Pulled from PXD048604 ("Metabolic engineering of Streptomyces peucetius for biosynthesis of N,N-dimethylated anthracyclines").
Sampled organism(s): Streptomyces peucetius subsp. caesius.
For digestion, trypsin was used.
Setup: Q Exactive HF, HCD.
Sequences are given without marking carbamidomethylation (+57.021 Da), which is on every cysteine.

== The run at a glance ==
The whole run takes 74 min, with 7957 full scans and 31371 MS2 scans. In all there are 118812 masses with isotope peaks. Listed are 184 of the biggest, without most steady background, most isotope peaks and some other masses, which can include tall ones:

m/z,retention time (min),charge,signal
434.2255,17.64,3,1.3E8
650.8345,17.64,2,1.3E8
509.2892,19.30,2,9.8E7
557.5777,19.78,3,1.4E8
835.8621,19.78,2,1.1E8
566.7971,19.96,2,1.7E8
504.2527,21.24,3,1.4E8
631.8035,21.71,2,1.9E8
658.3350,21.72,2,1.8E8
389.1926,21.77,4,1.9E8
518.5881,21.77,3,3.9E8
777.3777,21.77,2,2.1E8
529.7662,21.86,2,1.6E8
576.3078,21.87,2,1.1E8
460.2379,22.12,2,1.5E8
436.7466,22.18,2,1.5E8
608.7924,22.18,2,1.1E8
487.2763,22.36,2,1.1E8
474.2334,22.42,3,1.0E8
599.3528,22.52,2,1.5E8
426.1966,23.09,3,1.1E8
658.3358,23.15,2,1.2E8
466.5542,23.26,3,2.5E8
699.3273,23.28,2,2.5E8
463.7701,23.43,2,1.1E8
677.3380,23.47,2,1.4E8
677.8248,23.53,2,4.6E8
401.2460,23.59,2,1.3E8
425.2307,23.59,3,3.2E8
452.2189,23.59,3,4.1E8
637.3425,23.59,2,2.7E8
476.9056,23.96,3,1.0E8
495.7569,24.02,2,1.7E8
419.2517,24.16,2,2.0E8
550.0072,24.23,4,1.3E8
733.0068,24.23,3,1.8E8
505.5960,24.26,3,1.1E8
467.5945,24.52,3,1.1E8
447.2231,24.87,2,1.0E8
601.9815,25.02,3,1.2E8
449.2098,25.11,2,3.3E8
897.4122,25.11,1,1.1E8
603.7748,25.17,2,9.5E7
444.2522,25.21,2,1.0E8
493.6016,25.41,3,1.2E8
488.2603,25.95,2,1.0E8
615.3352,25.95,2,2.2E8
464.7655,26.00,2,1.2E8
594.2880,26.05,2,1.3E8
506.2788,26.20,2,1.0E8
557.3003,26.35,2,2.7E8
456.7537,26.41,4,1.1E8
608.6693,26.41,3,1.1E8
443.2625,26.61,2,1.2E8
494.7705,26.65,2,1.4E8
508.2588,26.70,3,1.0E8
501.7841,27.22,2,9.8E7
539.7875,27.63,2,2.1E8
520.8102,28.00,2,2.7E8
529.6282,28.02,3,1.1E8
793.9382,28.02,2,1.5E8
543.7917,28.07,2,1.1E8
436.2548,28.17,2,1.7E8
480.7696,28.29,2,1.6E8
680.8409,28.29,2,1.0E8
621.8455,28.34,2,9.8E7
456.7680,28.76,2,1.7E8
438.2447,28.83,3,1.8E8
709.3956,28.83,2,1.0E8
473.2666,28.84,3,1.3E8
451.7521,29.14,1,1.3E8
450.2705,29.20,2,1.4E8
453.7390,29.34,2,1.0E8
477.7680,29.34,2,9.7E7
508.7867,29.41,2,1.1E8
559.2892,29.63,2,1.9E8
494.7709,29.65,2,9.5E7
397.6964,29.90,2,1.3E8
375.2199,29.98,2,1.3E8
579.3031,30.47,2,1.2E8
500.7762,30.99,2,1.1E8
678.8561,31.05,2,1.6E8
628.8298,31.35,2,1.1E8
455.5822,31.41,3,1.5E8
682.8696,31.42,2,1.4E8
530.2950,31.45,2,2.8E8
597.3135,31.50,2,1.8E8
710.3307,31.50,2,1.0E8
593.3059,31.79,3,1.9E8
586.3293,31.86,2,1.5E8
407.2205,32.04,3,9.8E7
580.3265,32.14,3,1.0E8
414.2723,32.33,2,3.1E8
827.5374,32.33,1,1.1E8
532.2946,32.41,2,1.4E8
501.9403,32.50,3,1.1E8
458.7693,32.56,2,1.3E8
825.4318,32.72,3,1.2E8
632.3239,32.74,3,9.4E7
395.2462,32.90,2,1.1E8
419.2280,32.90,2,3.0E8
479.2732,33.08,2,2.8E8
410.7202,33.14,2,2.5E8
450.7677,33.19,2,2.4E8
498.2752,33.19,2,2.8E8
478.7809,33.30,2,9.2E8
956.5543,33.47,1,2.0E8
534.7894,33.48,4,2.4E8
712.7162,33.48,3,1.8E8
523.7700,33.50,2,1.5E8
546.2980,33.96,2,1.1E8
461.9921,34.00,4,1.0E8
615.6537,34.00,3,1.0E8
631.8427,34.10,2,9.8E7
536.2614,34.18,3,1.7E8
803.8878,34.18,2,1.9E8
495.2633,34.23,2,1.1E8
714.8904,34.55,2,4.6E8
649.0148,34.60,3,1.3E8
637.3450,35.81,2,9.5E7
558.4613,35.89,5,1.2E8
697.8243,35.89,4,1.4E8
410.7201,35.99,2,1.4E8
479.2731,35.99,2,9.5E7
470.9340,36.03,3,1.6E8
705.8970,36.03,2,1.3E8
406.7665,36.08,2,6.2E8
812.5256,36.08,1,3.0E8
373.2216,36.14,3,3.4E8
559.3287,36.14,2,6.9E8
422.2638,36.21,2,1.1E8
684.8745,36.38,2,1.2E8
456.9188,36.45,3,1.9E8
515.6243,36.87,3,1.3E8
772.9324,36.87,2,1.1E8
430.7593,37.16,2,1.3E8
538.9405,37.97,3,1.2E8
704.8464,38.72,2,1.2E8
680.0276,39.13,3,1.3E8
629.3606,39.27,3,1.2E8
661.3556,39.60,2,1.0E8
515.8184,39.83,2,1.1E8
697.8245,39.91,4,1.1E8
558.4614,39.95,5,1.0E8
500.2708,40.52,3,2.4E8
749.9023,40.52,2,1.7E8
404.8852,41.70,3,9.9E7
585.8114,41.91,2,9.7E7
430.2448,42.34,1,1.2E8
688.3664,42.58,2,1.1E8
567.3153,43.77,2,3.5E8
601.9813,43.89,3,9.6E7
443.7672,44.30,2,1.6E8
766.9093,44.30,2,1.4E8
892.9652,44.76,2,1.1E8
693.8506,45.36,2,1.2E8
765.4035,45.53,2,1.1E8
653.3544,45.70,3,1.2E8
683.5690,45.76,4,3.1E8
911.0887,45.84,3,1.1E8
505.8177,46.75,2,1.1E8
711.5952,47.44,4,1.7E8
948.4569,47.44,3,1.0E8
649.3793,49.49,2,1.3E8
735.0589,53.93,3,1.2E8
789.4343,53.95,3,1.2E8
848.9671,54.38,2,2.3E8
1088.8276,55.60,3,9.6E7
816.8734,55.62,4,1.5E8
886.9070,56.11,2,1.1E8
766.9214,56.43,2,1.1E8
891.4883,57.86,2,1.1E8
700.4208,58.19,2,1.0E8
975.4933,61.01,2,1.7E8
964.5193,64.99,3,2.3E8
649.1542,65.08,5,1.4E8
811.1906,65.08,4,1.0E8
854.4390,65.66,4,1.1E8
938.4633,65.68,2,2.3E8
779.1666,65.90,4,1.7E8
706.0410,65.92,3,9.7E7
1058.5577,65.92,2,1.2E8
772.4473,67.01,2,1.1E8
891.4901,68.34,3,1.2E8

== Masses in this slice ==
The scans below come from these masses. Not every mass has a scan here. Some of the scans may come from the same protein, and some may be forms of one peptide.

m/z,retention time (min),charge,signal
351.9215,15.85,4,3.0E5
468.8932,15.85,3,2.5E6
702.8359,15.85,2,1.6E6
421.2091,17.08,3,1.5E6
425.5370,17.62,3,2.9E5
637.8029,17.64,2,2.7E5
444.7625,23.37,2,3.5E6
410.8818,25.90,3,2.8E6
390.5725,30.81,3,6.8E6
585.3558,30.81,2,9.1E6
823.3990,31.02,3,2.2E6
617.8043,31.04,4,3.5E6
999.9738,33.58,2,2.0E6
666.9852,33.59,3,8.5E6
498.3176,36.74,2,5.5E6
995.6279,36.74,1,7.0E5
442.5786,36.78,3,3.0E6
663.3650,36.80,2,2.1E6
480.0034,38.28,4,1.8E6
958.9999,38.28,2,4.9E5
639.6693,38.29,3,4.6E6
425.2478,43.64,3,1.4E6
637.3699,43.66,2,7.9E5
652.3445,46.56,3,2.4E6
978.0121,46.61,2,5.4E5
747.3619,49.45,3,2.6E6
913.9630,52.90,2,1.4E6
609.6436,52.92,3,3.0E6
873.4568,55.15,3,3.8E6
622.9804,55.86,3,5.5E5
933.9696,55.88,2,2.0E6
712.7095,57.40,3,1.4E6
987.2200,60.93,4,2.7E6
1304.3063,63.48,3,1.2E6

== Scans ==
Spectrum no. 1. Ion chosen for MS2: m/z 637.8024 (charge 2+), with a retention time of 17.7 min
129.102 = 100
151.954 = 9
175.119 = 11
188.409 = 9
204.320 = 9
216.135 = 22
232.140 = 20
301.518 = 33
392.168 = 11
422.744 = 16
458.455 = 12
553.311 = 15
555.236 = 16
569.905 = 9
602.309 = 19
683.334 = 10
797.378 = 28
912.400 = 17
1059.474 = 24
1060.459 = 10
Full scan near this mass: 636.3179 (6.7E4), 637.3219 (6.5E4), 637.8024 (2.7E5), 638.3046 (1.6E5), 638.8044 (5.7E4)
Proposed peptide: SKFDNKYGCR
ID confidence: 0.99
Protein: Adenosylhomocysteinase (ahcY, A0ABY6I9L0)
Ions assigned: 175.12 (y1), 216.14 (b2), 392.17 (y3), 555.24 (y4), 683.33 (y5), 797.38 (y6), 912.40 (y7), 1059.47 (y8)

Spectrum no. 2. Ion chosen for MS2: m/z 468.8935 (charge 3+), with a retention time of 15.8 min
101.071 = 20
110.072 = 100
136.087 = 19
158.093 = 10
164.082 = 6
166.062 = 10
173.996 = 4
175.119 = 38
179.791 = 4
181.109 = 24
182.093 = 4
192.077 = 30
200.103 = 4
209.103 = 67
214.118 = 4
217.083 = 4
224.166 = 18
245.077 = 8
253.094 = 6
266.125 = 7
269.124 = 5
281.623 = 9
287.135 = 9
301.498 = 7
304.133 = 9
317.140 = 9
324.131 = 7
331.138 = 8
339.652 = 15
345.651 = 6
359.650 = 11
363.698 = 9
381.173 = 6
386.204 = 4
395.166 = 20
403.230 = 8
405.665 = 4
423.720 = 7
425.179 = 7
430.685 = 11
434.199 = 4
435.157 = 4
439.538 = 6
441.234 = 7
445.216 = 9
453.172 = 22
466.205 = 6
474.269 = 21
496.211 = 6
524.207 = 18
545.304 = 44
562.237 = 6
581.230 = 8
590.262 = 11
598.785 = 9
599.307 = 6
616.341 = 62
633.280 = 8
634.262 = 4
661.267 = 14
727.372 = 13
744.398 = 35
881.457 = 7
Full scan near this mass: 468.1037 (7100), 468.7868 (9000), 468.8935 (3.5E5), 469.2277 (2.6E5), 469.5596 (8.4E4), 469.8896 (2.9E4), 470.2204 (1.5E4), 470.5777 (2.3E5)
Proposed peptide: AHDEAHQAAAVER
ID confidence: 0.99
Protein: SDR family oxidoreductase (OGH68_05385, A0ABY6I1U5)
Ions assigned: 101.07 (Imm-Q), 110.07 (Imm-H), 158.09 (y1-NH3), 175.12 (y1), 181.11 (a2), 200.10 (int QA), 209.10 (b2), 214.12 (int AAA), 217.08 (int DE-CO), 245.08 (int DE), 253.09 (int HD), 266.13 (int HQ), 287.14 (y2-NH3), 324.13 (b3), 331.14 (b6++), 363.70 (y7-H2O++), 386.20 (y3-NH3), 395.17 (b7++), 403.23 (y3), 425.18 (a4), 430.69 (b8++), 435.16 (b4-H2O), 441.23 (y8++), 445.22 (y12+++), 453.17 (b4), 466.21 (b9++), 474.27 (y4), 496.21 (a5), 524.21 (b5), 545.30 (y5), 598.79 (y11++), 599.31 (y6-NH3), 616.34 (y6), 661.27 (b6), 727.37 (y7-NH3), 744.40 (y7), 881.46 (y8)

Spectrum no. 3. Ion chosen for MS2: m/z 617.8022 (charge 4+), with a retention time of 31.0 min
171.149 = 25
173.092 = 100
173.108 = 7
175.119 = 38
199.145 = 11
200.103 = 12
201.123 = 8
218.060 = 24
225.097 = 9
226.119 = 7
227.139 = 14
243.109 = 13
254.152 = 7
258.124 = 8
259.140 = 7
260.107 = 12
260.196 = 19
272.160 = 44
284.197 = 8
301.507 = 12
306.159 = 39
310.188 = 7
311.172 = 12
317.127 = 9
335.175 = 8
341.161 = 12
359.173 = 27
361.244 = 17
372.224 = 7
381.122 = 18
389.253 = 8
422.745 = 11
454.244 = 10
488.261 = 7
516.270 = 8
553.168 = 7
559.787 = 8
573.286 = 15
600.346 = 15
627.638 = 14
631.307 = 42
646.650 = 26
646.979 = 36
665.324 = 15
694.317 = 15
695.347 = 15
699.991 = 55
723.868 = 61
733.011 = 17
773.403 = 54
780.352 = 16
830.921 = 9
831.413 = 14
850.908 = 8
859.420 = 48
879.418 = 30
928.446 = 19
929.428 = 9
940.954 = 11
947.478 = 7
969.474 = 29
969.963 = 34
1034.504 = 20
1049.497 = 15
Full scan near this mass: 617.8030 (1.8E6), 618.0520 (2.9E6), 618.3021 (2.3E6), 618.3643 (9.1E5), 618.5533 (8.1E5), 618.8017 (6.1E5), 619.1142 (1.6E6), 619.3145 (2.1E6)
Proposed peptide: TAVVCGYGDVGKGCAESLRGQGAR
ID confidence: 0.99
Protein: Adenosylhomocysteinase (ahcY, A0ABY6I9L0)
Ions assigned: 171.15 (int VV-CO), 173.09 (b2), 175.12 (y1), 199.15 (int VV), 201.12 (int SL), 218.06 (int CG), 243.11 (int GQG), 254.15 (b3-H2O), 260.11 (int VC), 272.16 (b3), 317.13 (int VCG), 359.17 (int VVC), 381.12 (int CGY), 422.75 (y8++), 488.26 (y5), 573.29 (y17+++), 627.64 (y18+++), 631.31 (y12++), 646.65 (y19+++), 646.98 (y19+++ isotope), 695.35 (y13++), 699.99 (y20+++), 723.87 (y14++), 733.01 (y21+++), 773.40 (y15++), 830.92 (y16++), 850.91 (y17-NH3++), 859.42 (y17++), 940.95 (y18++), 969.47 (y19++), 1049.50 (y20++)

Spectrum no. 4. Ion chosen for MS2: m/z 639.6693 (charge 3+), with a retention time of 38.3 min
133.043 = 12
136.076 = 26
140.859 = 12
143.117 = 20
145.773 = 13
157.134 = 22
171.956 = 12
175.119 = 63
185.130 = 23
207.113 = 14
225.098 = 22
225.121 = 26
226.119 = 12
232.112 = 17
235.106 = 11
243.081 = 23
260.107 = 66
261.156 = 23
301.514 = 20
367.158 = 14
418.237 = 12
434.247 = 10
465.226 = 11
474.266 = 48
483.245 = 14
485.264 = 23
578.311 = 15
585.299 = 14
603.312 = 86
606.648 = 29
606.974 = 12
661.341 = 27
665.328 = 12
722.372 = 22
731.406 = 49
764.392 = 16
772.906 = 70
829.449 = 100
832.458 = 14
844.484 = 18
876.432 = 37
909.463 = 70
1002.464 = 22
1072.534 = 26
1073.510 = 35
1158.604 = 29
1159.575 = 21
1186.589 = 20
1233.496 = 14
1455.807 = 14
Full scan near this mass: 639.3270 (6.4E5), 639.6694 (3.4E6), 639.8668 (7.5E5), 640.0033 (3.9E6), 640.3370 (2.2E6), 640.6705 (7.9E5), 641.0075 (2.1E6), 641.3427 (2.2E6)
Proposed peptide: VCITGRGEEALKEAVER
ID confidence: 0.99
Protein: SDR family oxidoreductase (OGH68_05385, A0ABY6I1U5)
Ions assigned: 133.04 (Imm-C(cam)), 157.13 (int AL-CO), 175.12 (y1), 185.13 (int AL), 232.11 (a2), 260.11 (b2), 474.27 (y4), 578.31 (y10-H2O++), 585.30 (y5-H2O), 603.31 (y5), 606.65 (y16+++), 722.37 (b13++), 731.41 (y6), 764.39 (y14-NH3++), 772.91 (y14++), 829.45 (y15++), 844.48 (y7), 909.46 (y16++), 1002.46 (b9), 1073.51 (b10), 1186.59 (b11)

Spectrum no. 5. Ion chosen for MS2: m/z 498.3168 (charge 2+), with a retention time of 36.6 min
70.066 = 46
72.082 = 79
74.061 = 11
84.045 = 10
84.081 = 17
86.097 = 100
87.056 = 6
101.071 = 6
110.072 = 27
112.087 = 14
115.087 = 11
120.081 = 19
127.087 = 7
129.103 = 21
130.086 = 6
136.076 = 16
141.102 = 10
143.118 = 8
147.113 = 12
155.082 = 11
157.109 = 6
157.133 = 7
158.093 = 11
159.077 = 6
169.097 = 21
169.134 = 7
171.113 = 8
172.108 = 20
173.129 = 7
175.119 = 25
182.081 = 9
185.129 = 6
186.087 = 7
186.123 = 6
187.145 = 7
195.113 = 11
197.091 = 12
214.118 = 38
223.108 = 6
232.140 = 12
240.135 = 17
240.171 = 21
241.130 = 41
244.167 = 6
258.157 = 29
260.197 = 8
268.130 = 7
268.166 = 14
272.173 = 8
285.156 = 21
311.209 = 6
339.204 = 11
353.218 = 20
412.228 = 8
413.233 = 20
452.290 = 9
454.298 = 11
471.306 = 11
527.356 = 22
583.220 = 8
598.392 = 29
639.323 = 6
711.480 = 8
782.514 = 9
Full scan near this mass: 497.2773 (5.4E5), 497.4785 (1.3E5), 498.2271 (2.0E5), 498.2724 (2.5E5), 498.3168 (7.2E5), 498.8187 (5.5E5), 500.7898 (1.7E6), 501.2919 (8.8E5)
Proposed peptide: VNAIAPAVIK
ID confidence: 0.99
Protein: SDR family oxidoreductase (OGH68_05385, A0ABY6I1U5)
Ions assigned: 70.07 (Imm-P), 72.08 (Imm-V), 84.08 (Imm-K-NH3), 86.10 (Imm-L/I), 87.06 (Imm-N), 129.10 (y1-H2O), 130.09 (y1-NH3), 147.11 (y1), 186.12 (a2), 197.09 (b2-NH3), 214.12 (b2), 240.14 (int APA), 260.20 (y2), 268.13 (b3-NH3), 268.17 (int PAV), 285.16 (b3), 339.20 (int APAV), 353.22 (int AIAP), 527.36 (y5), 598.39 (y6), 711.48 (y7), 782.51 (y8)

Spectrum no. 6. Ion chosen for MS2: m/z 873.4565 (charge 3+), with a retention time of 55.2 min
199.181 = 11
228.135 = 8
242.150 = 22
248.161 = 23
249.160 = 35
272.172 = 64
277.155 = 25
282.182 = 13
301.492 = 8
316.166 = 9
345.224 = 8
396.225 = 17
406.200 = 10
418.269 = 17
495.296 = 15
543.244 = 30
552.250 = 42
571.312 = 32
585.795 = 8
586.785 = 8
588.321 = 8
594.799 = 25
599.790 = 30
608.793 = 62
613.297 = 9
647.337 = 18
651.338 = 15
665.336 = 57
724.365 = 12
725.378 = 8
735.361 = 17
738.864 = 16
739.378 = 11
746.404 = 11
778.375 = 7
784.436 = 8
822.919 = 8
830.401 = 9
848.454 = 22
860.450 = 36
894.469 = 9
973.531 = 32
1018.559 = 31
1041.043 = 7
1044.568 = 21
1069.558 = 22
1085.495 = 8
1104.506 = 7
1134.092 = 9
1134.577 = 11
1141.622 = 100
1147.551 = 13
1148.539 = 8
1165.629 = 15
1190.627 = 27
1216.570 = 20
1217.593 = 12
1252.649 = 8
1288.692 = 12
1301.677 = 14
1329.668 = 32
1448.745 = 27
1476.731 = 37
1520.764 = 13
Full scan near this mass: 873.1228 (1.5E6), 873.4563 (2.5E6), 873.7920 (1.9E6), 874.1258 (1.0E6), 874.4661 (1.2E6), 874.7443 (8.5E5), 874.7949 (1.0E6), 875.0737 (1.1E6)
Proposed peptide: LYEMHRDGTLLFPAINVNDAVTK via the M+1 peak
ID confidence: 0.99
Protein: Adenosylhomocysteinase (ahcY, A0ABY6I9L0)
Ions assigned: 228.14 (int IN), 248.16 (y2), 249.16 (a2), 277.16 (b2), 282.18 (int PAI), 316.17 (int FPA), 396.23 (int PAIN), 406.20 (b3), 418.27 (y4), 495.30 (int PAINV), 543.24 (b9-H2O++), 552.25 (b9++), 571.31 (y11++), 599.79 (b10-H2O++), 608.79 (b10++), 647.34 (y6), 665.34 (b11++), 738.86 (b12++), 746.40 (y7), 822.92 (b14++), 830.40 (b6), 860.45 (y8), 894.47 (y17++), 973.53 (y9), 1044.57 (y10), 1085.50 (b9-H2O), 1141.62 (y11), 1216.57 (b10), 1252.65 (y22++), 1288.69 (y12), 1329.67 (b11), 1448.75 (a12), 1476.73 (b12)

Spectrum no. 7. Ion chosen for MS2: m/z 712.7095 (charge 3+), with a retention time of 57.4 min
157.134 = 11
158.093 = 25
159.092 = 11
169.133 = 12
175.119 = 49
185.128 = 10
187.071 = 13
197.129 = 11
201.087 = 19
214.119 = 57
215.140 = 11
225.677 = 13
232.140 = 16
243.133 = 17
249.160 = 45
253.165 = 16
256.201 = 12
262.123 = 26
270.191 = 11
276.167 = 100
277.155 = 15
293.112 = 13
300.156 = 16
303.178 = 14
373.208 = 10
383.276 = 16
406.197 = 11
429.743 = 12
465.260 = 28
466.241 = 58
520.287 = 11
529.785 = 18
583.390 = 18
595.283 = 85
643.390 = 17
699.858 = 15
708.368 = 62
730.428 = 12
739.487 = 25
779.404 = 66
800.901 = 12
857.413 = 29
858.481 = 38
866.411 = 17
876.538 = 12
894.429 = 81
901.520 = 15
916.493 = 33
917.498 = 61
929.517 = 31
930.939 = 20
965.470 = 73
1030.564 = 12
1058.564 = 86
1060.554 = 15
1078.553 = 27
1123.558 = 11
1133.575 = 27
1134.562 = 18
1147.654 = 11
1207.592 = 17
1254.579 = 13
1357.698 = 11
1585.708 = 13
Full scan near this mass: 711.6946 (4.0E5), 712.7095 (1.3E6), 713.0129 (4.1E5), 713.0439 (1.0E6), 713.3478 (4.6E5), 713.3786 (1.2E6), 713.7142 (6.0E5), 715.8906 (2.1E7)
Proposed peptide: LRLPYSQAELADAIEYAGR
ID confidence: 0.99
Protein: Amidohydrolase (OGH68_30865, A0ABY6IHP6)
Ions assigned: 157.13 (int LA-CO), 158.09 (y1-NH3), 175.12 (y1), 185.13 (int LA), 187.07 (int AD), 201.09 (int AE), 215.14 (int EL-CO), 232.14 (y2), 243.13 (int EL), 253.17 (b2-NH3), 270.19 (b2), 293.11 (int EY), 300.16 (int LAD), 303.18 (y3), 383.28 (b3), 406.20 (int IEY), 429.74 (b7++), 465.26 (b8++), 466.24 (y4), 529.79 (b9++), 595.28 (y5), 643.39 (b5), 708.37 (y6), 730.43 (b6), 779.40 (y7), 858.48 (b7), 894.43 (y8), 901.52 (a8), 929.52 (b8), 965.47 (y9), 1030.56 (a9), 1058.56 (b9), 1060.55 (y10-H2O), 1078.55 (y10), 1207.59 (y11), 1357.70 (b12)

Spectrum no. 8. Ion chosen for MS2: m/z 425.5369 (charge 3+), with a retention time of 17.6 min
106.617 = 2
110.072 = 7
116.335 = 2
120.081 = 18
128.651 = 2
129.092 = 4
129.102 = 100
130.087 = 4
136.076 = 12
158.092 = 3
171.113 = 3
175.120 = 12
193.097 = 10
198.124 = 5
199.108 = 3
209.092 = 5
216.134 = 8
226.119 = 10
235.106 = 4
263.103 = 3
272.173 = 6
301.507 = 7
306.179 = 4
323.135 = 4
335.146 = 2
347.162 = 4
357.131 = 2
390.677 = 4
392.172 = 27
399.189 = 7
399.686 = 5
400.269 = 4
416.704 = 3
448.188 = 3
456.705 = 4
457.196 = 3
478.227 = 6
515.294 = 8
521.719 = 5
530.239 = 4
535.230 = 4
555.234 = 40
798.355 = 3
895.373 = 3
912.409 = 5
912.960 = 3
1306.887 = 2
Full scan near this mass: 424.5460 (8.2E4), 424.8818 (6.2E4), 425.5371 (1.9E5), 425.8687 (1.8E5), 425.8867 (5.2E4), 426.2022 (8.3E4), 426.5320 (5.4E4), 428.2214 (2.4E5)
Same neutral mass as scan 1, in a different charge state and at about the same time. The peaks in common include scan 1's b2, y1, y3, y4 and y7.
Proposed peptide: SKFDNKYGCR
ID confidence: 0.98
Protein: Adenosylhomocysteinase (ahcY, A0ABY6I9L0)
Ions assigned: 120.08 (Imm-F), 136.08 (Imm-Y), 158.09 (y1-NH3), 175.12 (y1), 198.12 (b2-H2O), 199.11 (b2-NH3), 216.13 (b2), 235.11 (int FD-CO), 263.10 (int FD), 335.15 (y2), 390.68 (y6-NH3++), 392.17 (y3), 399.19 (y6++), 448.19 (y7-NH3++), 456.71 (y7++), 478.23 (b4), 521.72 (y8-NH3++), 530.24 (y8++), 555.23 (y4), 895.37 (y7-NH3), 912.41 (y7)

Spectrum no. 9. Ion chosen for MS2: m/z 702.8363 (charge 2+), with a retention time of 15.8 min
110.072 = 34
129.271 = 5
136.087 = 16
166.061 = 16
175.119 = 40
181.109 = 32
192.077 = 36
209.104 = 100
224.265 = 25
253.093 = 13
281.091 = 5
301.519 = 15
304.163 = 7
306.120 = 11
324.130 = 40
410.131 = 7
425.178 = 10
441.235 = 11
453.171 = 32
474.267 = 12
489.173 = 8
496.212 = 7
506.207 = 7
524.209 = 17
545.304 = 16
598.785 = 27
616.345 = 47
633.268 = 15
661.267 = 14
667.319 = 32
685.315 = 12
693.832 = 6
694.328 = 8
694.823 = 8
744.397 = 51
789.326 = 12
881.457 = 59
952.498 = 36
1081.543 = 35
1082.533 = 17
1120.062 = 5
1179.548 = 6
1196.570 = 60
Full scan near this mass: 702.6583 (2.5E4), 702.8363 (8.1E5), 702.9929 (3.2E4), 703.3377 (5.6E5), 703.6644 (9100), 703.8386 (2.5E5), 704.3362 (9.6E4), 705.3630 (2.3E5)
Same neutral mass as scan 2, at another charge and at about the same time. Shared peaks include that scan's y1, y4, y5, y6, y7, y8, y8++ and y11++.
Proposed peptide: AHDEAHQAAAVER
ID confidence: 0.99
Protein: SDR family oxidoreductase (OGH68_05385, A0ABY6I1U5)
Ions assigned: 110.07 (Imm-H), 175.12 (y1), 181.11 (a2), 209.10 (b2), 253.09 (int HD), 304.16 (y2), 306.12 (b3-H2O), 324.13 (b3), 425.18 (a4), 441.24 (y8++), 453.17 (b4), 474.27 (y4), 496.21 (a5), 506.21 (b5-H2O), 524.21 (b5), 545.30 (y5), 598.79 (y11++), 616.35 (y6), 661.27 (b6), 667.32 (y12++), 693.83 (p-H2O++), 694.33 (p-NH3++), 744.40 (y7), 789.33 (b7), 881.46 (y8), 952.50 (y9), 1081.54 (y10), 1179.55 (y11-NH3), 1196.57 (y11)

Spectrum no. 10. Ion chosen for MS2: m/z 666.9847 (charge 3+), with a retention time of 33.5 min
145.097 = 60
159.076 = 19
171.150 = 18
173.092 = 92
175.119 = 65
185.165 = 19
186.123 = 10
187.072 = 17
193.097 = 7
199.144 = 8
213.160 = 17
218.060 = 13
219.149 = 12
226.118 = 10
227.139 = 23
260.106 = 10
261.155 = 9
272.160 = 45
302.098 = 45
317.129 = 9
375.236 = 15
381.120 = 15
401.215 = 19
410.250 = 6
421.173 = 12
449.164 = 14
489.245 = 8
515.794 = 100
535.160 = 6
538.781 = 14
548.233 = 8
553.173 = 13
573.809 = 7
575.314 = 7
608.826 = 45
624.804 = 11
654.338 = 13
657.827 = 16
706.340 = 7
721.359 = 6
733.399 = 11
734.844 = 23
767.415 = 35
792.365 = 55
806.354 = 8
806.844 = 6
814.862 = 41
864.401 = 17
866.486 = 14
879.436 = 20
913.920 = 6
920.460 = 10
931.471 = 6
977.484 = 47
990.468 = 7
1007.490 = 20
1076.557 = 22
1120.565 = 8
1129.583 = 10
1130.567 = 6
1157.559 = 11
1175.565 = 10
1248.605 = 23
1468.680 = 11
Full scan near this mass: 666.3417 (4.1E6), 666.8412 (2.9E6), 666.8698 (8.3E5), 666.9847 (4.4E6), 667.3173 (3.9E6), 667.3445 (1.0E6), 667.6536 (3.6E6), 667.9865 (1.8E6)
Against scan 3, this peptide measures about 469.25 Da lighter. Recurring here: that scan's b2, b3 and y1. Shifted by that mass, divided by the ion's charge: that scan's y14++ to 489.25 (y9++ here), y15++ to 538.78 (y10++ here), y17++ to 624.80 (y12++ here), y18++ to 706.34 (y13++ here), y19++ to 734.84 (y14++ here).
Proposed peptide: TAVVCGYGDVGKGCAESLR
ID confidence: 0.99
Protein: Adenosylhomocysteinase (ahcY, A0ABY6I9L0)
Ions assigned: 145.10 (a2), 171.15 (int VV-CO), 173.09 (b2), 175.12 (y1), 186.12 (int GK), 199.14 (int VV), 218.06 (int CG), 260.11 (int VC), 272.16 (b3), 317.13 (int VCG), 375.24 (y3), 381.12 (int CGY), 489.25 (y9++), 538.78 (y10++), 575.31 (y5), 624.80 (y12++), 706.34 (y13++), 734.84 (y14++), 792.37 (y7), 806.35 (y15-NH3++), 814.86 (y15++), 864.40 (y16++), 913.92 (y17++), 920.46 (y8), 977.48 (y9), 1076.56 (y10), 1248.61 (y12), 1468.68 (y14)

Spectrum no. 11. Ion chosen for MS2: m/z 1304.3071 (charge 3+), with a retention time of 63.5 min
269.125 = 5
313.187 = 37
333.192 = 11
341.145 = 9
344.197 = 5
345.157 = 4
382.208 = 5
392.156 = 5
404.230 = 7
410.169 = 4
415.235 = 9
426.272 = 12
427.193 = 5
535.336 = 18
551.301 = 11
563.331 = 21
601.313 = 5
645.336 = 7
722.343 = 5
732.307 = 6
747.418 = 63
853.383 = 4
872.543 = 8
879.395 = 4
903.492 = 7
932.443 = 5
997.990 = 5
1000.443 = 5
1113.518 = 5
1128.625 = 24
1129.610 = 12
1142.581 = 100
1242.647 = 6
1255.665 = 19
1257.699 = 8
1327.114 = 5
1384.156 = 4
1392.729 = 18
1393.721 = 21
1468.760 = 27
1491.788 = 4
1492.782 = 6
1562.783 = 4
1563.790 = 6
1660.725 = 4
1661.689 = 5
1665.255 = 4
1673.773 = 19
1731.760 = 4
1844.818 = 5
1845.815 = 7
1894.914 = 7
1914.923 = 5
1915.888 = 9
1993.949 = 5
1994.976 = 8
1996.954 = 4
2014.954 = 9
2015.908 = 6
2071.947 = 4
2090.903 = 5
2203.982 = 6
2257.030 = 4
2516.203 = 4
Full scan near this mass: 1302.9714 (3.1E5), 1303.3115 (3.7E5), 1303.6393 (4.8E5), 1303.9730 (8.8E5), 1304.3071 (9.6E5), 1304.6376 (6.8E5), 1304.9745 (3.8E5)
Proposed peptide: WASCNIFSTQDHAAAAIAVGPNGTPENPQGVPVFAWK via the M+2 peak
ID confidence: 0.75
Lower-ranked matches: WASCNIFSTQDHAAAAIAVGPN(deam)GTPENPQGVPVFAWK via the M+1 peak (0.10)
Deamidation and a 13C precursor both add about 1 Da.
Protein: Adenosylhomocysteinase (ahcY, A0ABY6I9L0)
Ions assigned under the best match: 269.13 (int GPN), 333.19 (y2), 341.15 (int PEN), 344.20 (int PVF), 345.16 (b3), 382.21 (int PQGV), 404.23 (y3), 415.24 (y7-NH3++), 551.30 (y4), 601.31 (int PVFAW), 732.31 (b6), 747.42 (y6), 879.40 (b7), 903.49 (y8), 1128.63 (y10), 1242.65 (y11), 1468.76 (y13), 1660.73 (b15), 1731.76 (b16), 1844.82 (b17), 1845.82 (b17 isotope), 1894.91 (y18), 1915.89 (b18), 1996.95 (b19-H2O), 2014.95 (b19), 2071.95 (b20)

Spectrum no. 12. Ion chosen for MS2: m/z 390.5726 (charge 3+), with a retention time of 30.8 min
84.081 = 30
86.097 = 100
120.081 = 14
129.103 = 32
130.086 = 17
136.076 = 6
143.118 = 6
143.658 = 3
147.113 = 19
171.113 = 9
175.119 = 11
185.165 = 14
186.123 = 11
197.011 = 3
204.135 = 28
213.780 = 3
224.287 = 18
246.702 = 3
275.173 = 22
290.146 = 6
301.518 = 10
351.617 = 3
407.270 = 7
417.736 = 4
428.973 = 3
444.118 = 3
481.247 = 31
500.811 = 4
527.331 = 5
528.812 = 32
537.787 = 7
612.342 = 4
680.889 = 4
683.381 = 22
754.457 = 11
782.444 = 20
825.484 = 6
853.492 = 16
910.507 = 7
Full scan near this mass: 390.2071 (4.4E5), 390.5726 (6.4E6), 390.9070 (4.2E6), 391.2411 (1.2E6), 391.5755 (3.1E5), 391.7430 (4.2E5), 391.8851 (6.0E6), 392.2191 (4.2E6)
Proposed peptide: LGADRVIAVAGK
ID confidence: 0.99
Protein: SDR family oxidoreductase (OGH68_05385, A0ABY6I1U5)
Ions assigned: 84.08 (Imm-K-NH3), 86.10 (Imm-L/I), 129.10 (y1-H2O), 130.09 (y1-NH3), 143.12 (a2), 147.11 (y1), 171.11 (b2), 186.12 (y2-H2O), 204.14 (y2), 275.17 (y3), 407.27 (y8++), 528.81 (y11++), 612.34 (b6)

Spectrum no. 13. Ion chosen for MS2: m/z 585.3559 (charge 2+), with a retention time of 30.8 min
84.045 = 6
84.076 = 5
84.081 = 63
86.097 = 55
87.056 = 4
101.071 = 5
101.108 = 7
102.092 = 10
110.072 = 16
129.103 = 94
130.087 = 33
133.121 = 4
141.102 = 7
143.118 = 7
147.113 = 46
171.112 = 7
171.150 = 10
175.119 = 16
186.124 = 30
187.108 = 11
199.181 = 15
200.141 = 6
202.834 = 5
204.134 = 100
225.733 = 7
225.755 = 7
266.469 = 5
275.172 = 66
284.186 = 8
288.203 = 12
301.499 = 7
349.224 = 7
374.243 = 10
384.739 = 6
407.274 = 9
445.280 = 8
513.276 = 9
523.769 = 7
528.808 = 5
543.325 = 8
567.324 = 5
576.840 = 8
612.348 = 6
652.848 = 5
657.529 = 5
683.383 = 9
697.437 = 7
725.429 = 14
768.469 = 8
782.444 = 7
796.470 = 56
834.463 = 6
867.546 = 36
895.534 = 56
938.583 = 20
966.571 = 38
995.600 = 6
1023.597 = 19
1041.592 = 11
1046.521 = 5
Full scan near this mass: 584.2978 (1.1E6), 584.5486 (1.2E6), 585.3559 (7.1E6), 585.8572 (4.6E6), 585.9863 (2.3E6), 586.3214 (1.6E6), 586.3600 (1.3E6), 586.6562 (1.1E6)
The same neutral mass as scan 12, at another charge and at about the same time. Recurring here: scan 12's b2, b6, y1, y2, y3, y8++ and y11++.
Proposed peptide: LGADRVIAVAGK
ID confidence: 0.99
Protein: SDR family oxidoreductase (OGH68_05385, A0ABY6I1U5)
Ions assigned: 84.08 (Imm-K-NH3), 86.10 (Imm-L/I), 101.11 (Imm-K), 129.10 (y1-H2O), 130.09 (y1-NH3), 143.12 (a2), 147.11 (y1), 171.11 (b2), 186.12 (y2-H2O), 187.11 (y2-NH3), 204.13 (y2), 275.17 (y3), 374.24 (y4), 407.27 (y8++), 445.28 (y5), 513.28 (b5), 528.81 (y11++), 576.84 (p-NH3++), 612.35 (b6), 697.44 (a7), 725.43 (b7), 768.47 (a8), 796.47 (b8), 867.55 (a9), 895.53 (b9), 938.58 (a10), 966.57 (b10), 995.60 (a11), 1023.60 (b11)

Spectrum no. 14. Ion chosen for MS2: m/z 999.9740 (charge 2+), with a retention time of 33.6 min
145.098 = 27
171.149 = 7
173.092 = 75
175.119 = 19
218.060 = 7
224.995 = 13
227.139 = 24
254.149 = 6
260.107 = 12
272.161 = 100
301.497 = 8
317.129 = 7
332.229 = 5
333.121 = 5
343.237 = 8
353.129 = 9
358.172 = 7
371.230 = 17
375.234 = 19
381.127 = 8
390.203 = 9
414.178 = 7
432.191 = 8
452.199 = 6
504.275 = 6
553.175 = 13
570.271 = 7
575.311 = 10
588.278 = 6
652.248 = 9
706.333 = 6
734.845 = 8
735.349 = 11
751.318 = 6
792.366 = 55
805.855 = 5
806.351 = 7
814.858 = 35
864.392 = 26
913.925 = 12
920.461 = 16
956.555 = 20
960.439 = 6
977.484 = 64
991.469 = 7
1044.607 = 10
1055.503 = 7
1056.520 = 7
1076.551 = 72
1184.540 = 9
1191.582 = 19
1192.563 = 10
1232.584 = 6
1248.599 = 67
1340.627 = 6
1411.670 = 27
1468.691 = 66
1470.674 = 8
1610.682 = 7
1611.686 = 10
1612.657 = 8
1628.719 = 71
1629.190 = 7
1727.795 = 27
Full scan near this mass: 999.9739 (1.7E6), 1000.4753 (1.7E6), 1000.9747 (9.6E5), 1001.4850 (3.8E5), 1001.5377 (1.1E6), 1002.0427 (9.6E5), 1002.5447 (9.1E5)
The same neutral mass as scan 10, at another charge and at about the same time. Recurring here: that scan's y10, y12, y13++, y14, y14++, y15++, y16++ and y17++.
Proposed peptide: TAVVCGYGDVGKGCAESLR
ID confidence: 0.99
Protein: Adenosylhomocysteinase (ahcY, A0ABY6I9L0)
Ions assigned: 145.10 (a2), 173.09 (b2), 175.12 (y1), 218.06 (int CG), 254.15 (b3-H2O), 260.11 (int VC), 272.16 (b3), 317.13 (int VCG), 343.24 (a4), 371.23 (b4), 375.23 (y3), 504.28 (y4), 570.27 (b6-H2O), 575.31 (y5), 588.28 (b6), 706.33 (y13++), 734.85 (y14++), 735.35 (y6), 792.37 (y7), 805.86 (y15-H2O++), 806.35 (y15-NH3++), 814.86 (y15++), 864.39 (y16++), 913.93 (y17++), 920.46 (y8), 960.44 (y9-NH3), 977.48 (y9), 991.47 (p-NH3++), 1076.55 (y10), 1191.58 (y11), 1248.60 (y12), 1411.67 (y13), 1468.69 (y14), 1610.68 (y15-H2O), 1611.69 (y15-NH3), 1628.72 (y15), 1727.80 (y16)

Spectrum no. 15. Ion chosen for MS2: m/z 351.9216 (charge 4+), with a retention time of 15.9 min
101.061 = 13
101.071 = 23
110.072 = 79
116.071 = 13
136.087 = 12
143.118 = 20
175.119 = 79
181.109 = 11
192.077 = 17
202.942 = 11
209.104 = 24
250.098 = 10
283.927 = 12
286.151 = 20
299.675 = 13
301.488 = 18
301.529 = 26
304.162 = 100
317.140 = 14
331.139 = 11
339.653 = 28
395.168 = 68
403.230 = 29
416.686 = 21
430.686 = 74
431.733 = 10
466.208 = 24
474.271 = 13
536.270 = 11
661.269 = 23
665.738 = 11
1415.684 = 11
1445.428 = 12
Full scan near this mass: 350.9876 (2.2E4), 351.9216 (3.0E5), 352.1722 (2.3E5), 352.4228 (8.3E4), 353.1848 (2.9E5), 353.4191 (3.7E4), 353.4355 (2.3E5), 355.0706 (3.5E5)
Same neutral mass as scan 9, at another charge and at about the same time. The peaks in common include scan 9's b2, b6, y1, y2 and y4.
Proposed peptide: AHDEAHQAAAVER
ID confidence: 0.99
Protein: SDR family oxidoreductase (OGH68_05385, A0ABY6I1U5)
Ions assigned: 101.07 (Imm-Q), 110.07 (Imm-H), 175.12 (y1), 181.11 (a2), 209.10 (b2), 286.15 (y2-H2O), 304.16 (y2), 331.14 (b6++), 395.17 (b7++), 403.23 (y3), 430.69 (b8++), 466.21 (b9++), 474.27 (y4), 661.27 (b6)

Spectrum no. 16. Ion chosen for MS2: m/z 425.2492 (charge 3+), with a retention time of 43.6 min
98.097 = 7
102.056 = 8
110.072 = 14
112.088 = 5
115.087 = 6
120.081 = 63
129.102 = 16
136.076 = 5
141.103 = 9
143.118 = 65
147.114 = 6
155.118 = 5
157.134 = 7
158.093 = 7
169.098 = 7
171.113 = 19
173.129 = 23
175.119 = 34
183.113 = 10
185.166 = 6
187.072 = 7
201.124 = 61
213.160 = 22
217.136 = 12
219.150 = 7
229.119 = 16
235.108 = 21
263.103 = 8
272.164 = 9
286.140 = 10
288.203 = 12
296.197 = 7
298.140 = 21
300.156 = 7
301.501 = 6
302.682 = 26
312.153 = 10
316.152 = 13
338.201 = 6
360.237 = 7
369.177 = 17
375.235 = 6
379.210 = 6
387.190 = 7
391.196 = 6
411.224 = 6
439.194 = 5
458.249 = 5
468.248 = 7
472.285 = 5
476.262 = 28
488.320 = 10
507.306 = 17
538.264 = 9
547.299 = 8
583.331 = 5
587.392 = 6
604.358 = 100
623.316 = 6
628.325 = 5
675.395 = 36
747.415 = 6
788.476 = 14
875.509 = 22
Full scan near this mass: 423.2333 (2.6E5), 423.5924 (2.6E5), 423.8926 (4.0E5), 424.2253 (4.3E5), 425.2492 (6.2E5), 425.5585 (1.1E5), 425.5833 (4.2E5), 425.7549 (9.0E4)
Proposed peptide: VADLSLAPFGRK
ID confidence: 0.99
Protein: Adenosylhomocysteinase (ahcY, A0ABY6I9L0)
Ions assigned: 112.09 (Imm-R-NH3), 120.08 (Imm-F), 129.10 (y1-H2O), 141.10 (int AP-CO), 143.12 (a2), 147.11 (y1), 169.10 (int AP), 171.11 (b2), 173.13 (int LS-CO), 183.11 (int LS-H2O), 187.07 (int AD), 201.12 (int LS), 229.12 (int DL), 272.16 (int SLA), 286.14 (b3), 298.14 (int DLS-H2O), 300.16 (int ADL), 302.68 (y5++), 316.15 (int DLS), 338.20 (y6++), 360.24 (y3), 387.19 (int ADLS), 458.25 (int PFGR), 468.25 (b5-H2O), 507.31 (y4), 604.36 (y5), 675.40 (y6), 788.48 (y7), 875.51 (y8)

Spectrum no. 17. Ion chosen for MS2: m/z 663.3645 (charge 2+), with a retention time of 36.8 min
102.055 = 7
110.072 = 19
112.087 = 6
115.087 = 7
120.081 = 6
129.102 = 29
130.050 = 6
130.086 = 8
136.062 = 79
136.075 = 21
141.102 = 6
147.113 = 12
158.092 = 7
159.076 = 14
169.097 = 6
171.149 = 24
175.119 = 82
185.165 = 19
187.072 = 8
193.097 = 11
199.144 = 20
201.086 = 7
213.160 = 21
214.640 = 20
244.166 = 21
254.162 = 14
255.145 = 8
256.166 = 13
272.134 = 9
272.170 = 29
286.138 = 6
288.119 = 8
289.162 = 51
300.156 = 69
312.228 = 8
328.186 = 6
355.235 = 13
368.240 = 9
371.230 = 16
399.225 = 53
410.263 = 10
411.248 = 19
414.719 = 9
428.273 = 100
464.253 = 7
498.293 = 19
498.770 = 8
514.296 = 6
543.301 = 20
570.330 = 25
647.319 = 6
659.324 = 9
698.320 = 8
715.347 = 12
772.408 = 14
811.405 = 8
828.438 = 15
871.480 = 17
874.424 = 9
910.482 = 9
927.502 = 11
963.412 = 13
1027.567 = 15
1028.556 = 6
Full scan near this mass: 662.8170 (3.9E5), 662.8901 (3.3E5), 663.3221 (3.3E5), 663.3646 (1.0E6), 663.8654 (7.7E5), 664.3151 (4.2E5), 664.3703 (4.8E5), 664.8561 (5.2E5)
Proposed peptide: ADLVVLGDDPRR
ID confidence: 0.99
Protein: Amidohydrolase (OGH68_30865, A0ABY6IHP6)
Ions assigned: 112.09 (Imm-R-NH3), 158.09 (y1-NH3), 159.08 (a2), 171.15 (int VV-CO), 175.12 (y1), 185.17 (int LV-CO), 187.07 (b2), 199.14 (int VV), 213.16 (int LV), 254.16 (int PR), 286.14 (int LGD), 300.16 (b3), 312.23 (int LVV), 328.19 (int DLV), 371.23 (a4), 399.23 (b4), 410.26 (y3-H2O), 411.25 (y3-NH3), 414.72 (y7++), 428.27 (y3), 464.25 (y8++), 498.29 (b5), 543.30 (y4), 570.33 (y10++), 698.32 (y6-NH3), 715.35 (y6), 811.41 (y7-NH3), 828.44 (y7), 910.48 (y8-NH3), 927.50 (y8)

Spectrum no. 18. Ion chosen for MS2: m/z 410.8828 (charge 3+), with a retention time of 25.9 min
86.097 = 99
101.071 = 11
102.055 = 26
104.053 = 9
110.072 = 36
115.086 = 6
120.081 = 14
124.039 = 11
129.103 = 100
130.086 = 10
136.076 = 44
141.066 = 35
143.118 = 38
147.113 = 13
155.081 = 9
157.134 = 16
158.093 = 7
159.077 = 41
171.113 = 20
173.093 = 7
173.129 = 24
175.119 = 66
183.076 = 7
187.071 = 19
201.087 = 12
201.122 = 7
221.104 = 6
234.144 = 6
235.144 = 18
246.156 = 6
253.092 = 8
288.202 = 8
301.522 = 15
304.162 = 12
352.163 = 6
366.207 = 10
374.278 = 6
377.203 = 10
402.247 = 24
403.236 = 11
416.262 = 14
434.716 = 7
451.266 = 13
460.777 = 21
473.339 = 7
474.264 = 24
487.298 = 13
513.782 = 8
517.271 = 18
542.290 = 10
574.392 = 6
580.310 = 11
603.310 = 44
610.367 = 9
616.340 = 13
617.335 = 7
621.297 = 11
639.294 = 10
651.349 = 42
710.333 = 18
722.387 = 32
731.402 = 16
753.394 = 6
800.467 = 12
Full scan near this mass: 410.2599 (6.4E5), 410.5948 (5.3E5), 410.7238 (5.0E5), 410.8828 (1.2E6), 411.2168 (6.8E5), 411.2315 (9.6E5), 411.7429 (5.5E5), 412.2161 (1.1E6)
Compared with scan 4, this peptide measures about 686.36 Da lighter. Recurring here: scan 4's y1, y4, y5 and y6.
Proposed peptide: GEEALKEAVER
ID confidence: 0.99
Protein: SDR family oxidoreductase (OGH68_05385, A0ABY6I1U5)
Ions assigned: 86.10 (Imm-L/I), 102.06 (Imm-E), 158.09 (y1-NH3), 159.08 (a2), 175.12 (y1), 187.07 (b2), 304.16 (y2), 366.21 (y6++), 474.26 (y4), 513.78 (y9-H2O++), 603.31 (y5), 731.40 (y6)

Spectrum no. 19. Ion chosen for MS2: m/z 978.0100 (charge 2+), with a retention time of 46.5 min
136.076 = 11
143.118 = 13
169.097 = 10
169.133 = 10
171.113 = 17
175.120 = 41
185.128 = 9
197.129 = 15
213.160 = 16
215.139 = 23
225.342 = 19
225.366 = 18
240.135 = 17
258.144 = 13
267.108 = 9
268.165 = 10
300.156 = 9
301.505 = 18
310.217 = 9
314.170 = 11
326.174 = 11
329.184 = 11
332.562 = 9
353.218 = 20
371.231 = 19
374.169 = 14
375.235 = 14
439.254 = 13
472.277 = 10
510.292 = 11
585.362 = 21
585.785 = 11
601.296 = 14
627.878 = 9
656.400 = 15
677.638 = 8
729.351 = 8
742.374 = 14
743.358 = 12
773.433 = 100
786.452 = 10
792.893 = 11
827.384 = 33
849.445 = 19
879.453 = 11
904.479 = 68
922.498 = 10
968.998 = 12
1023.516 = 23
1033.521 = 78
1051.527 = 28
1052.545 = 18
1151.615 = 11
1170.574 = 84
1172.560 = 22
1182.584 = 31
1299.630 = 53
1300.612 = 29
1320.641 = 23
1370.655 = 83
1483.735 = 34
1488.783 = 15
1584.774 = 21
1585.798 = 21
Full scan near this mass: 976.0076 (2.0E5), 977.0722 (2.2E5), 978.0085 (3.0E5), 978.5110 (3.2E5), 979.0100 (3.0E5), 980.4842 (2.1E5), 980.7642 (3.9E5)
Proposed peptide: KEITLAEHEMPGLMSIR
ID confidence: 0.95
Protein: Adenosylhomocysteinase (ahcY, A0ABY6I9L0)
Ions assigned: 143.12 (int GL-CO), 171.11 (int GL), 175.12 (y1), 185.13 (int LA), 197.13 (int IT-H2O), 215.14 (int IT), 240.14 (b2-H2O), 258.14 (b2), 267.11 (int EH), 268.17 (int PGL), 314.17 (int LAE), 353.22 (b3-H2O), 371.23 (b3), 375.24 (y3), 472.28 (b4), 585.36 (b5), 585.79 (y10++), 656.40 (b6), 742.37 (y13++), 773.43 (y7), 792.89 (y14++), 849.45 (y15++), 904.48 (y8), 922.50 (b8), 969.00 (p-H2O++), 1033.52 (y9), 1051.53 (b9), 1170.57 (y10), 1182.58 (b10), 1299.63 (y11), 1370.66 (y12), 1483.74 (y13), 1584.77 (y14)

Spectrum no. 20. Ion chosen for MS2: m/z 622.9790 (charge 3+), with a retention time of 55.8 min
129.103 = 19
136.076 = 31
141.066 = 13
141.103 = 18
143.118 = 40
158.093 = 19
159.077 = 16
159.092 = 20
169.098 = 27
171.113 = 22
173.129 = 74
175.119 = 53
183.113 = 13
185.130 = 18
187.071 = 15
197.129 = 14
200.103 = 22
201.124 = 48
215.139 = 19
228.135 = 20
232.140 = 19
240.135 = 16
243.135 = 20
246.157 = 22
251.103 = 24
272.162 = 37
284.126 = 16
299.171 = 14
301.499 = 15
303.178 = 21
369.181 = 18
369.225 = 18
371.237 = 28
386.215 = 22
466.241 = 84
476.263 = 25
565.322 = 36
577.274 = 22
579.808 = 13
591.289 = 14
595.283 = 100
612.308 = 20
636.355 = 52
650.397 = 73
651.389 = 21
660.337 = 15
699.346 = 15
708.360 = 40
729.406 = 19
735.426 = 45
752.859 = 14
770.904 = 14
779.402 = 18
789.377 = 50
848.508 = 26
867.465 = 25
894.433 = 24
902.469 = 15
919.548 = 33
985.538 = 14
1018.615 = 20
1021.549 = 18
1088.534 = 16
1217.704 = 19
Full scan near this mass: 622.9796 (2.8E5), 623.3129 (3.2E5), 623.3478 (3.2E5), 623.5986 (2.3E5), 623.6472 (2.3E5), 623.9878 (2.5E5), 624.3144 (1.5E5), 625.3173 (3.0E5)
Relative to scan 7, the neutral mass is about 269.19 Da lighter. The peaks in common include that scan's y1, y2, y3, y4, y5, y6, y7 and y8. Moved by the same mass: scan 7's b8 to 660.34 (b6 here), b9 to 789.38 (b7 here).
Proposed peptide: LPYSQAELADAIEYAGR
ID confidence: 0.99
Protein: Amidohydrolase (OGH68_30865, A0ABY6IHP6)
Ions assigned: 136.08 (Imm-Y), 158.09 (y1-NH3), 175.12 (y1), 232.14 (y2), 303.18 (y3), 466.24 (y4), 577.27 (y5-H2O), 595.28 (y5), 660.34 (b6), 708.36 (y6), 779.40 (y7), 789.38 (b7), 894.43 (y8), 902.47 (b8), 1088.53 (b10)

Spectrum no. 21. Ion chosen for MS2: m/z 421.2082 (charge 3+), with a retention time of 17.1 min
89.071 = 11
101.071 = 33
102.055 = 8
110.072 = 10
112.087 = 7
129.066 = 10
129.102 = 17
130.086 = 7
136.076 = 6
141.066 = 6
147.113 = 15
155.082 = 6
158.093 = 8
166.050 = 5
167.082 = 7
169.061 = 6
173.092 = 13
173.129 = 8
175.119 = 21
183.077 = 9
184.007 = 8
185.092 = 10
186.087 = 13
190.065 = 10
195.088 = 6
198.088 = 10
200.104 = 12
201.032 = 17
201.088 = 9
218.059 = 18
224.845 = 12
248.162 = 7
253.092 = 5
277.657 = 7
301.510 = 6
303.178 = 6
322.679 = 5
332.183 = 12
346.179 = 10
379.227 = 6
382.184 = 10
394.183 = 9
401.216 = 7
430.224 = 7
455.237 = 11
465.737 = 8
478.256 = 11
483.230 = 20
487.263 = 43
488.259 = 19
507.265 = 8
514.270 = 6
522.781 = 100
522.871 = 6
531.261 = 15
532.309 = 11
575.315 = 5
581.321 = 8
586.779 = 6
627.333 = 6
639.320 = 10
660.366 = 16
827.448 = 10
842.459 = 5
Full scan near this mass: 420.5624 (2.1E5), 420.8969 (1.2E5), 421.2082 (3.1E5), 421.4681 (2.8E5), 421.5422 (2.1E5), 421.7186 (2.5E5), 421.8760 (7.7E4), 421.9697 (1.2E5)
Proposed peptide: GCAESLRGQGAR
ID confidence: 0.99
Protein: Adenosylhomocysteinase (ahcY, A0ABY6I9L0)
Ions assigned: 101.07 (Imm-Q), 102.06 (Imm-E), 112.09 (Imm-R-NH3), 158.09 (y1-NH3), 175.12 (y1), 190.07 (a2), 218.06 (b2), 303.18 (y3), 322.68 (y6++), 379.23 (y7++), 478.26 (y9-H2O++), 487.26 (y9++), 488.26 (y5), 514.27 (y10-NH3++), 522.78 (y10++), 627.33 (y6-NH3), 827.45 (y8-NH3)

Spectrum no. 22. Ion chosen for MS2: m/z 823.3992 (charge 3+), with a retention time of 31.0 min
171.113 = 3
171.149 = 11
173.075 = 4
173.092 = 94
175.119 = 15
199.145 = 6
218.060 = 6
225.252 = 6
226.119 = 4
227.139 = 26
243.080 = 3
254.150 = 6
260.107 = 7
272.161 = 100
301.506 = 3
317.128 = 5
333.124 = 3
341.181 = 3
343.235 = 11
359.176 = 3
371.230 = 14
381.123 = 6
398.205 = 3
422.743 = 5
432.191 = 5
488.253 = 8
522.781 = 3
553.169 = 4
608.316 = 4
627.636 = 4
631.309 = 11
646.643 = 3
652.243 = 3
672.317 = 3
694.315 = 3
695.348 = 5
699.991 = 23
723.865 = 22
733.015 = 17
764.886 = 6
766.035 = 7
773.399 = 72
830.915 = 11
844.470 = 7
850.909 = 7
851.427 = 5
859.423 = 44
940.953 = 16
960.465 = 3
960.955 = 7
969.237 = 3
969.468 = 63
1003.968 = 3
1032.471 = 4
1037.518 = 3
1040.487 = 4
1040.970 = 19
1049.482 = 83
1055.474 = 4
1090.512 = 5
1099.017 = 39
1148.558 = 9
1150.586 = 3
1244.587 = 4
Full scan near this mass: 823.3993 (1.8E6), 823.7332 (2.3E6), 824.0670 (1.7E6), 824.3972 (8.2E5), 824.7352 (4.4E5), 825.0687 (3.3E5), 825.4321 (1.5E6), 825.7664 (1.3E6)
The same neutral mass as scan 3, at another charge and at about the same time. Recurring here: that scan's y14++, y15++, y16++, y17++, y18++, y19++, y20++ and y21+++.
Proposed peptide: TAVVCGYGDVGKGCAESLRGQGAR
ID confidence: 0.99
Protein: Adenosylhomocysteinase (ahcY, A0ABY6I9L0)
Ions assigned: 171.11 (int AV), 171.15 (int VV-CO), 173.09 (b2), 175.12 (y1), 199.15 (int VV), 218.06 (int CG), 254.15 (b3-H2O), 260.11 (int VC), 272.16 (b3), 317.13 (int VCG), 343.24 (a4), 359.18 (int VVC), 371.23 (b4), 381.12 (int CGY), 422.74 (y8++), 488.25 (y5), 522.78 (y10++), 631.31 (y12++), 695.35 (y13++), 723.87 (y14++), 733.02 (y21+++), 764.89 (y15-NH3++), 766.04 (y22+++), 773.40 (y15++), 830.92 (y16++), 844.47 (y8), 850.91 (y17-NH3++), 859.42 (y17++), 940.95 (y18++), 960.47 (y19-H2O++), 960.96 (y19-NH3++), 969.47 (y19++), 1040.49 (y20-H2O++), 1040.97 (y20-NH3++), 1049.48 (y20++), 1090.51 (y21-NH3++), 1099.02 (y21++), 1148.56 (y22++), 1244.59 (y12-NH3)

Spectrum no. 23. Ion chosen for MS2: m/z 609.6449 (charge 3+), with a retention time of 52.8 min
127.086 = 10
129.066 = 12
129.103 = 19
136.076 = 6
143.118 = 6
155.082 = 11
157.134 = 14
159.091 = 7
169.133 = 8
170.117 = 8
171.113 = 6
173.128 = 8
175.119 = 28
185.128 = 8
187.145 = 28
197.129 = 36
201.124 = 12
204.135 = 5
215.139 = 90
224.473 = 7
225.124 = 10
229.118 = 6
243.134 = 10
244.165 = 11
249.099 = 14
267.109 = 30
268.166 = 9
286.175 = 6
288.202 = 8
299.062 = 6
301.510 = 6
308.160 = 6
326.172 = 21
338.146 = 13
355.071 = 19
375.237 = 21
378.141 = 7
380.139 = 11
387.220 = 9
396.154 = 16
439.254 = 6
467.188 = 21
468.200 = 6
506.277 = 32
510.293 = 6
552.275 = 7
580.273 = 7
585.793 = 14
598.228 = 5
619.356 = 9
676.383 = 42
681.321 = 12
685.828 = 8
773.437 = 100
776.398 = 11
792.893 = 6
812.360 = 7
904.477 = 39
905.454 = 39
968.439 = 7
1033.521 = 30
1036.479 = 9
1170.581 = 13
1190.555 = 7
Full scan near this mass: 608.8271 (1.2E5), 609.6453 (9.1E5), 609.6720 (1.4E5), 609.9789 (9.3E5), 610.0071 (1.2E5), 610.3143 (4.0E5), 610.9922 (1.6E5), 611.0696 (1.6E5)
Compared with scan 19, this peptide measures about 128.09 Da lighter. Shared peaks include scan 19's y1, y3, y7, y8, y9, y10, y10++ and y14++. Shifted by that mass: that scan's b3 to 243.13 (b2 here).
Proposed peptide: EITLAEHEMPGLMSIR
ID confidence: 0.98
Protein: Adenosylhomocysteinase (ahcY, A0ABY6I9L0)
Ions assigned: 127.09 (int PG-CO), 143.12 (int GL-CO), 155.08 (int PG), 157.13 (int LA-CO), 171.11 (int GL), 173.13 (int SI-CO), 175.12 (y1), 185.13 (int LA), 201.12 (int SI), 215.14 (a2), 225.12 (b2-H2O), 243.13 (b2), 249.10 (int EH-H2O), 267.11 (int EH), 268.17 (int PGL), 286.18 (int TLA), 288.20 (y2), 326.17 (b3-H2O), 338.15 (int AEH), 375.24 (y3), 378.14 (int EHE-H2O), 387.22 (y7++), 396.15 (int EHE), 439.25 (b4-H2O), 467.19 (int AEHE), 506.28 (y4), 510.29 (b5-H2O), 585.79 (y10++), 619.36 (y5), 676.38 (y6), 685.83 (y12++), 773.44 (y7), 776.40 (b7-H2O), 792.89 (y14++), 904.48 (y8), 1033.52 (y9), 1036.48 (b9-H2O), 1170.58 (y10), 1190.56 (b11-H2O)

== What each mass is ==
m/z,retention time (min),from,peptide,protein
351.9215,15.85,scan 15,AHDEAHQAAAVER,SDR family oxidoreductase (A0ABY6I1U5)
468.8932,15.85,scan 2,AHDEAHQAAAVER,SDR family oxidoreductase (A0ABY6I1U5)
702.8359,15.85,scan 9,AHDEAHQAAAVER,SDR family oxidoreductase (A0ABY6I1U5)
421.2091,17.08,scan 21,GCAESLRGQGAR,ahcY
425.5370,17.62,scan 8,SKFDNKYGCR,ahcY
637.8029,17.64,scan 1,SKFDNKYGCR,ahcY
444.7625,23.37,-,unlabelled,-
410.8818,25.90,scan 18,GEEALKEAVER,SDR family oxidoreductase (A0ABY6I1U5)
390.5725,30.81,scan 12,LGADRVIAVAGK,SDR family oxidoreductase (A0ABY6I1U5)
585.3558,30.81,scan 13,LGADRVIAVAGK,SDR family oxidoreductase (A0ABY6I1U5)
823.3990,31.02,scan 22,TAVVCGYGDVGKGCAESLRGQGAR,ahcY
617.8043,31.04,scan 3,TAVVCGYGDVGKGCAESLRGQGAR,ahcY
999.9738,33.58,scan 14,TAVVCGYGDVGKGCAESLR,ahcY
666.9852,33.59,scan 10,TAVVCGYGDVGKGCAESLR,ahcY
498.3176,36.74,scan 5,VNAIAPAVIK,SDR family oxidoreductase (A0ABY6I1U5)
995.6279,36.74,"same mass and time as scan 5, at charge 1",VNAIAPAVIK,SDR family oxidoreductase (A0ABY6I1U5)
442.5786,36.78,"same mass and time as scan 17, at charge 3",ADLVVLGDDPRR,Amidohydrolase (A0ABY6IHP6)
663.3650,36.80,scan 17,ADLVVLGDDPRR,Amidohydrolase (A0ABY6IHP6)
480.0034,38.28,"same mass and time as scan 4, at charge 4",VCITGRGEEALKEAVER,SDR family oxidoreductase (A0ABY6I1U5)
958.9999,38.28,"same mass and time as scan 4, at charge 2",VCITGRGEEALKEAVER,SDR family oxidoreductase (A0ABY6I1U5)
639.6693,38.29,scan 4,VCITGRGEEALKEAVER,SDR family oxidoreductase (A0ABY6I1U5)
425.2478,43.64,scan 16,VADLSLAPFGRK,ahcY
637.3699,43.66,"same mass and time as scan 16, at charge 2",VADLSLAPFGRK,ahcY
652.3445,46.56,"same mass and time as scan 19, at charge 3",KEITLAEHEMPGLMSIR,ahcY
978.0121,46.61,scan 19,KEITLAEHEMPGLMSIR,ahcY
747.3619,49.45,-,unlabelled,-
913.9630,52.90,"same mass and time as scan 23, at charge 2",EITLAEHEMPGLMSIR,ahcY
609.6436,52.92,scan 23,EITLAEHEMPGLMSIR,ahcY
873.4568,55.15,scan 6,LYEMHRDGTLLFPAINVNDAVTK via the M+1 peak,ahcY
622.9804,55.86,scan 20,LPYSQAELADAIEYAGR,Amidohydrolase (A0ABY6IHP6)
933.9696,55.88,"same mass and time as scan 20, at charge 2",LPYSQAELADAIEYAGR,Amidohydrolase (A0ABY6IHP6)
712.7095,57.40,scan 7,LRLPYSQAELADAIEYAGR,Amidohydrolase (A0ABY6IHP6)
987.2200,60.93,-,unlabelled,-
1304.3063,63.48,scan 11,WASCNIFSTQDHAAAAIAVGPNGTPENPQGVPVFAWK via the M+2 peak (uncertain),ahcY

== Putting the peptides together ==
- Scans 1, 3, 6, 8, 10, 11, 14, 16, 19, 21, 22 and 23: 9 peptides of Adenosylhomocysteinase (ahcY, A0ABY6I9L0). These scans cover residues 12-39, 79-115, 216-248 and 267-290 of its 485 residues.
- Scans 2, 4, 5, 9, 12, 13, 15 and 18: 5 peptides of SDR family oxidoreductase (OGH68_05385, A0ABY6I1U5). These scans cover residues 42-83 and 187-196 of its 259 residues.
- Scans 7, 17 and 20: 3 peptides of Amidohydrolase (OGH68_30865, A0ABY6IHP6). These scans cover residues 174-192 and 488-499 of its 526 residues.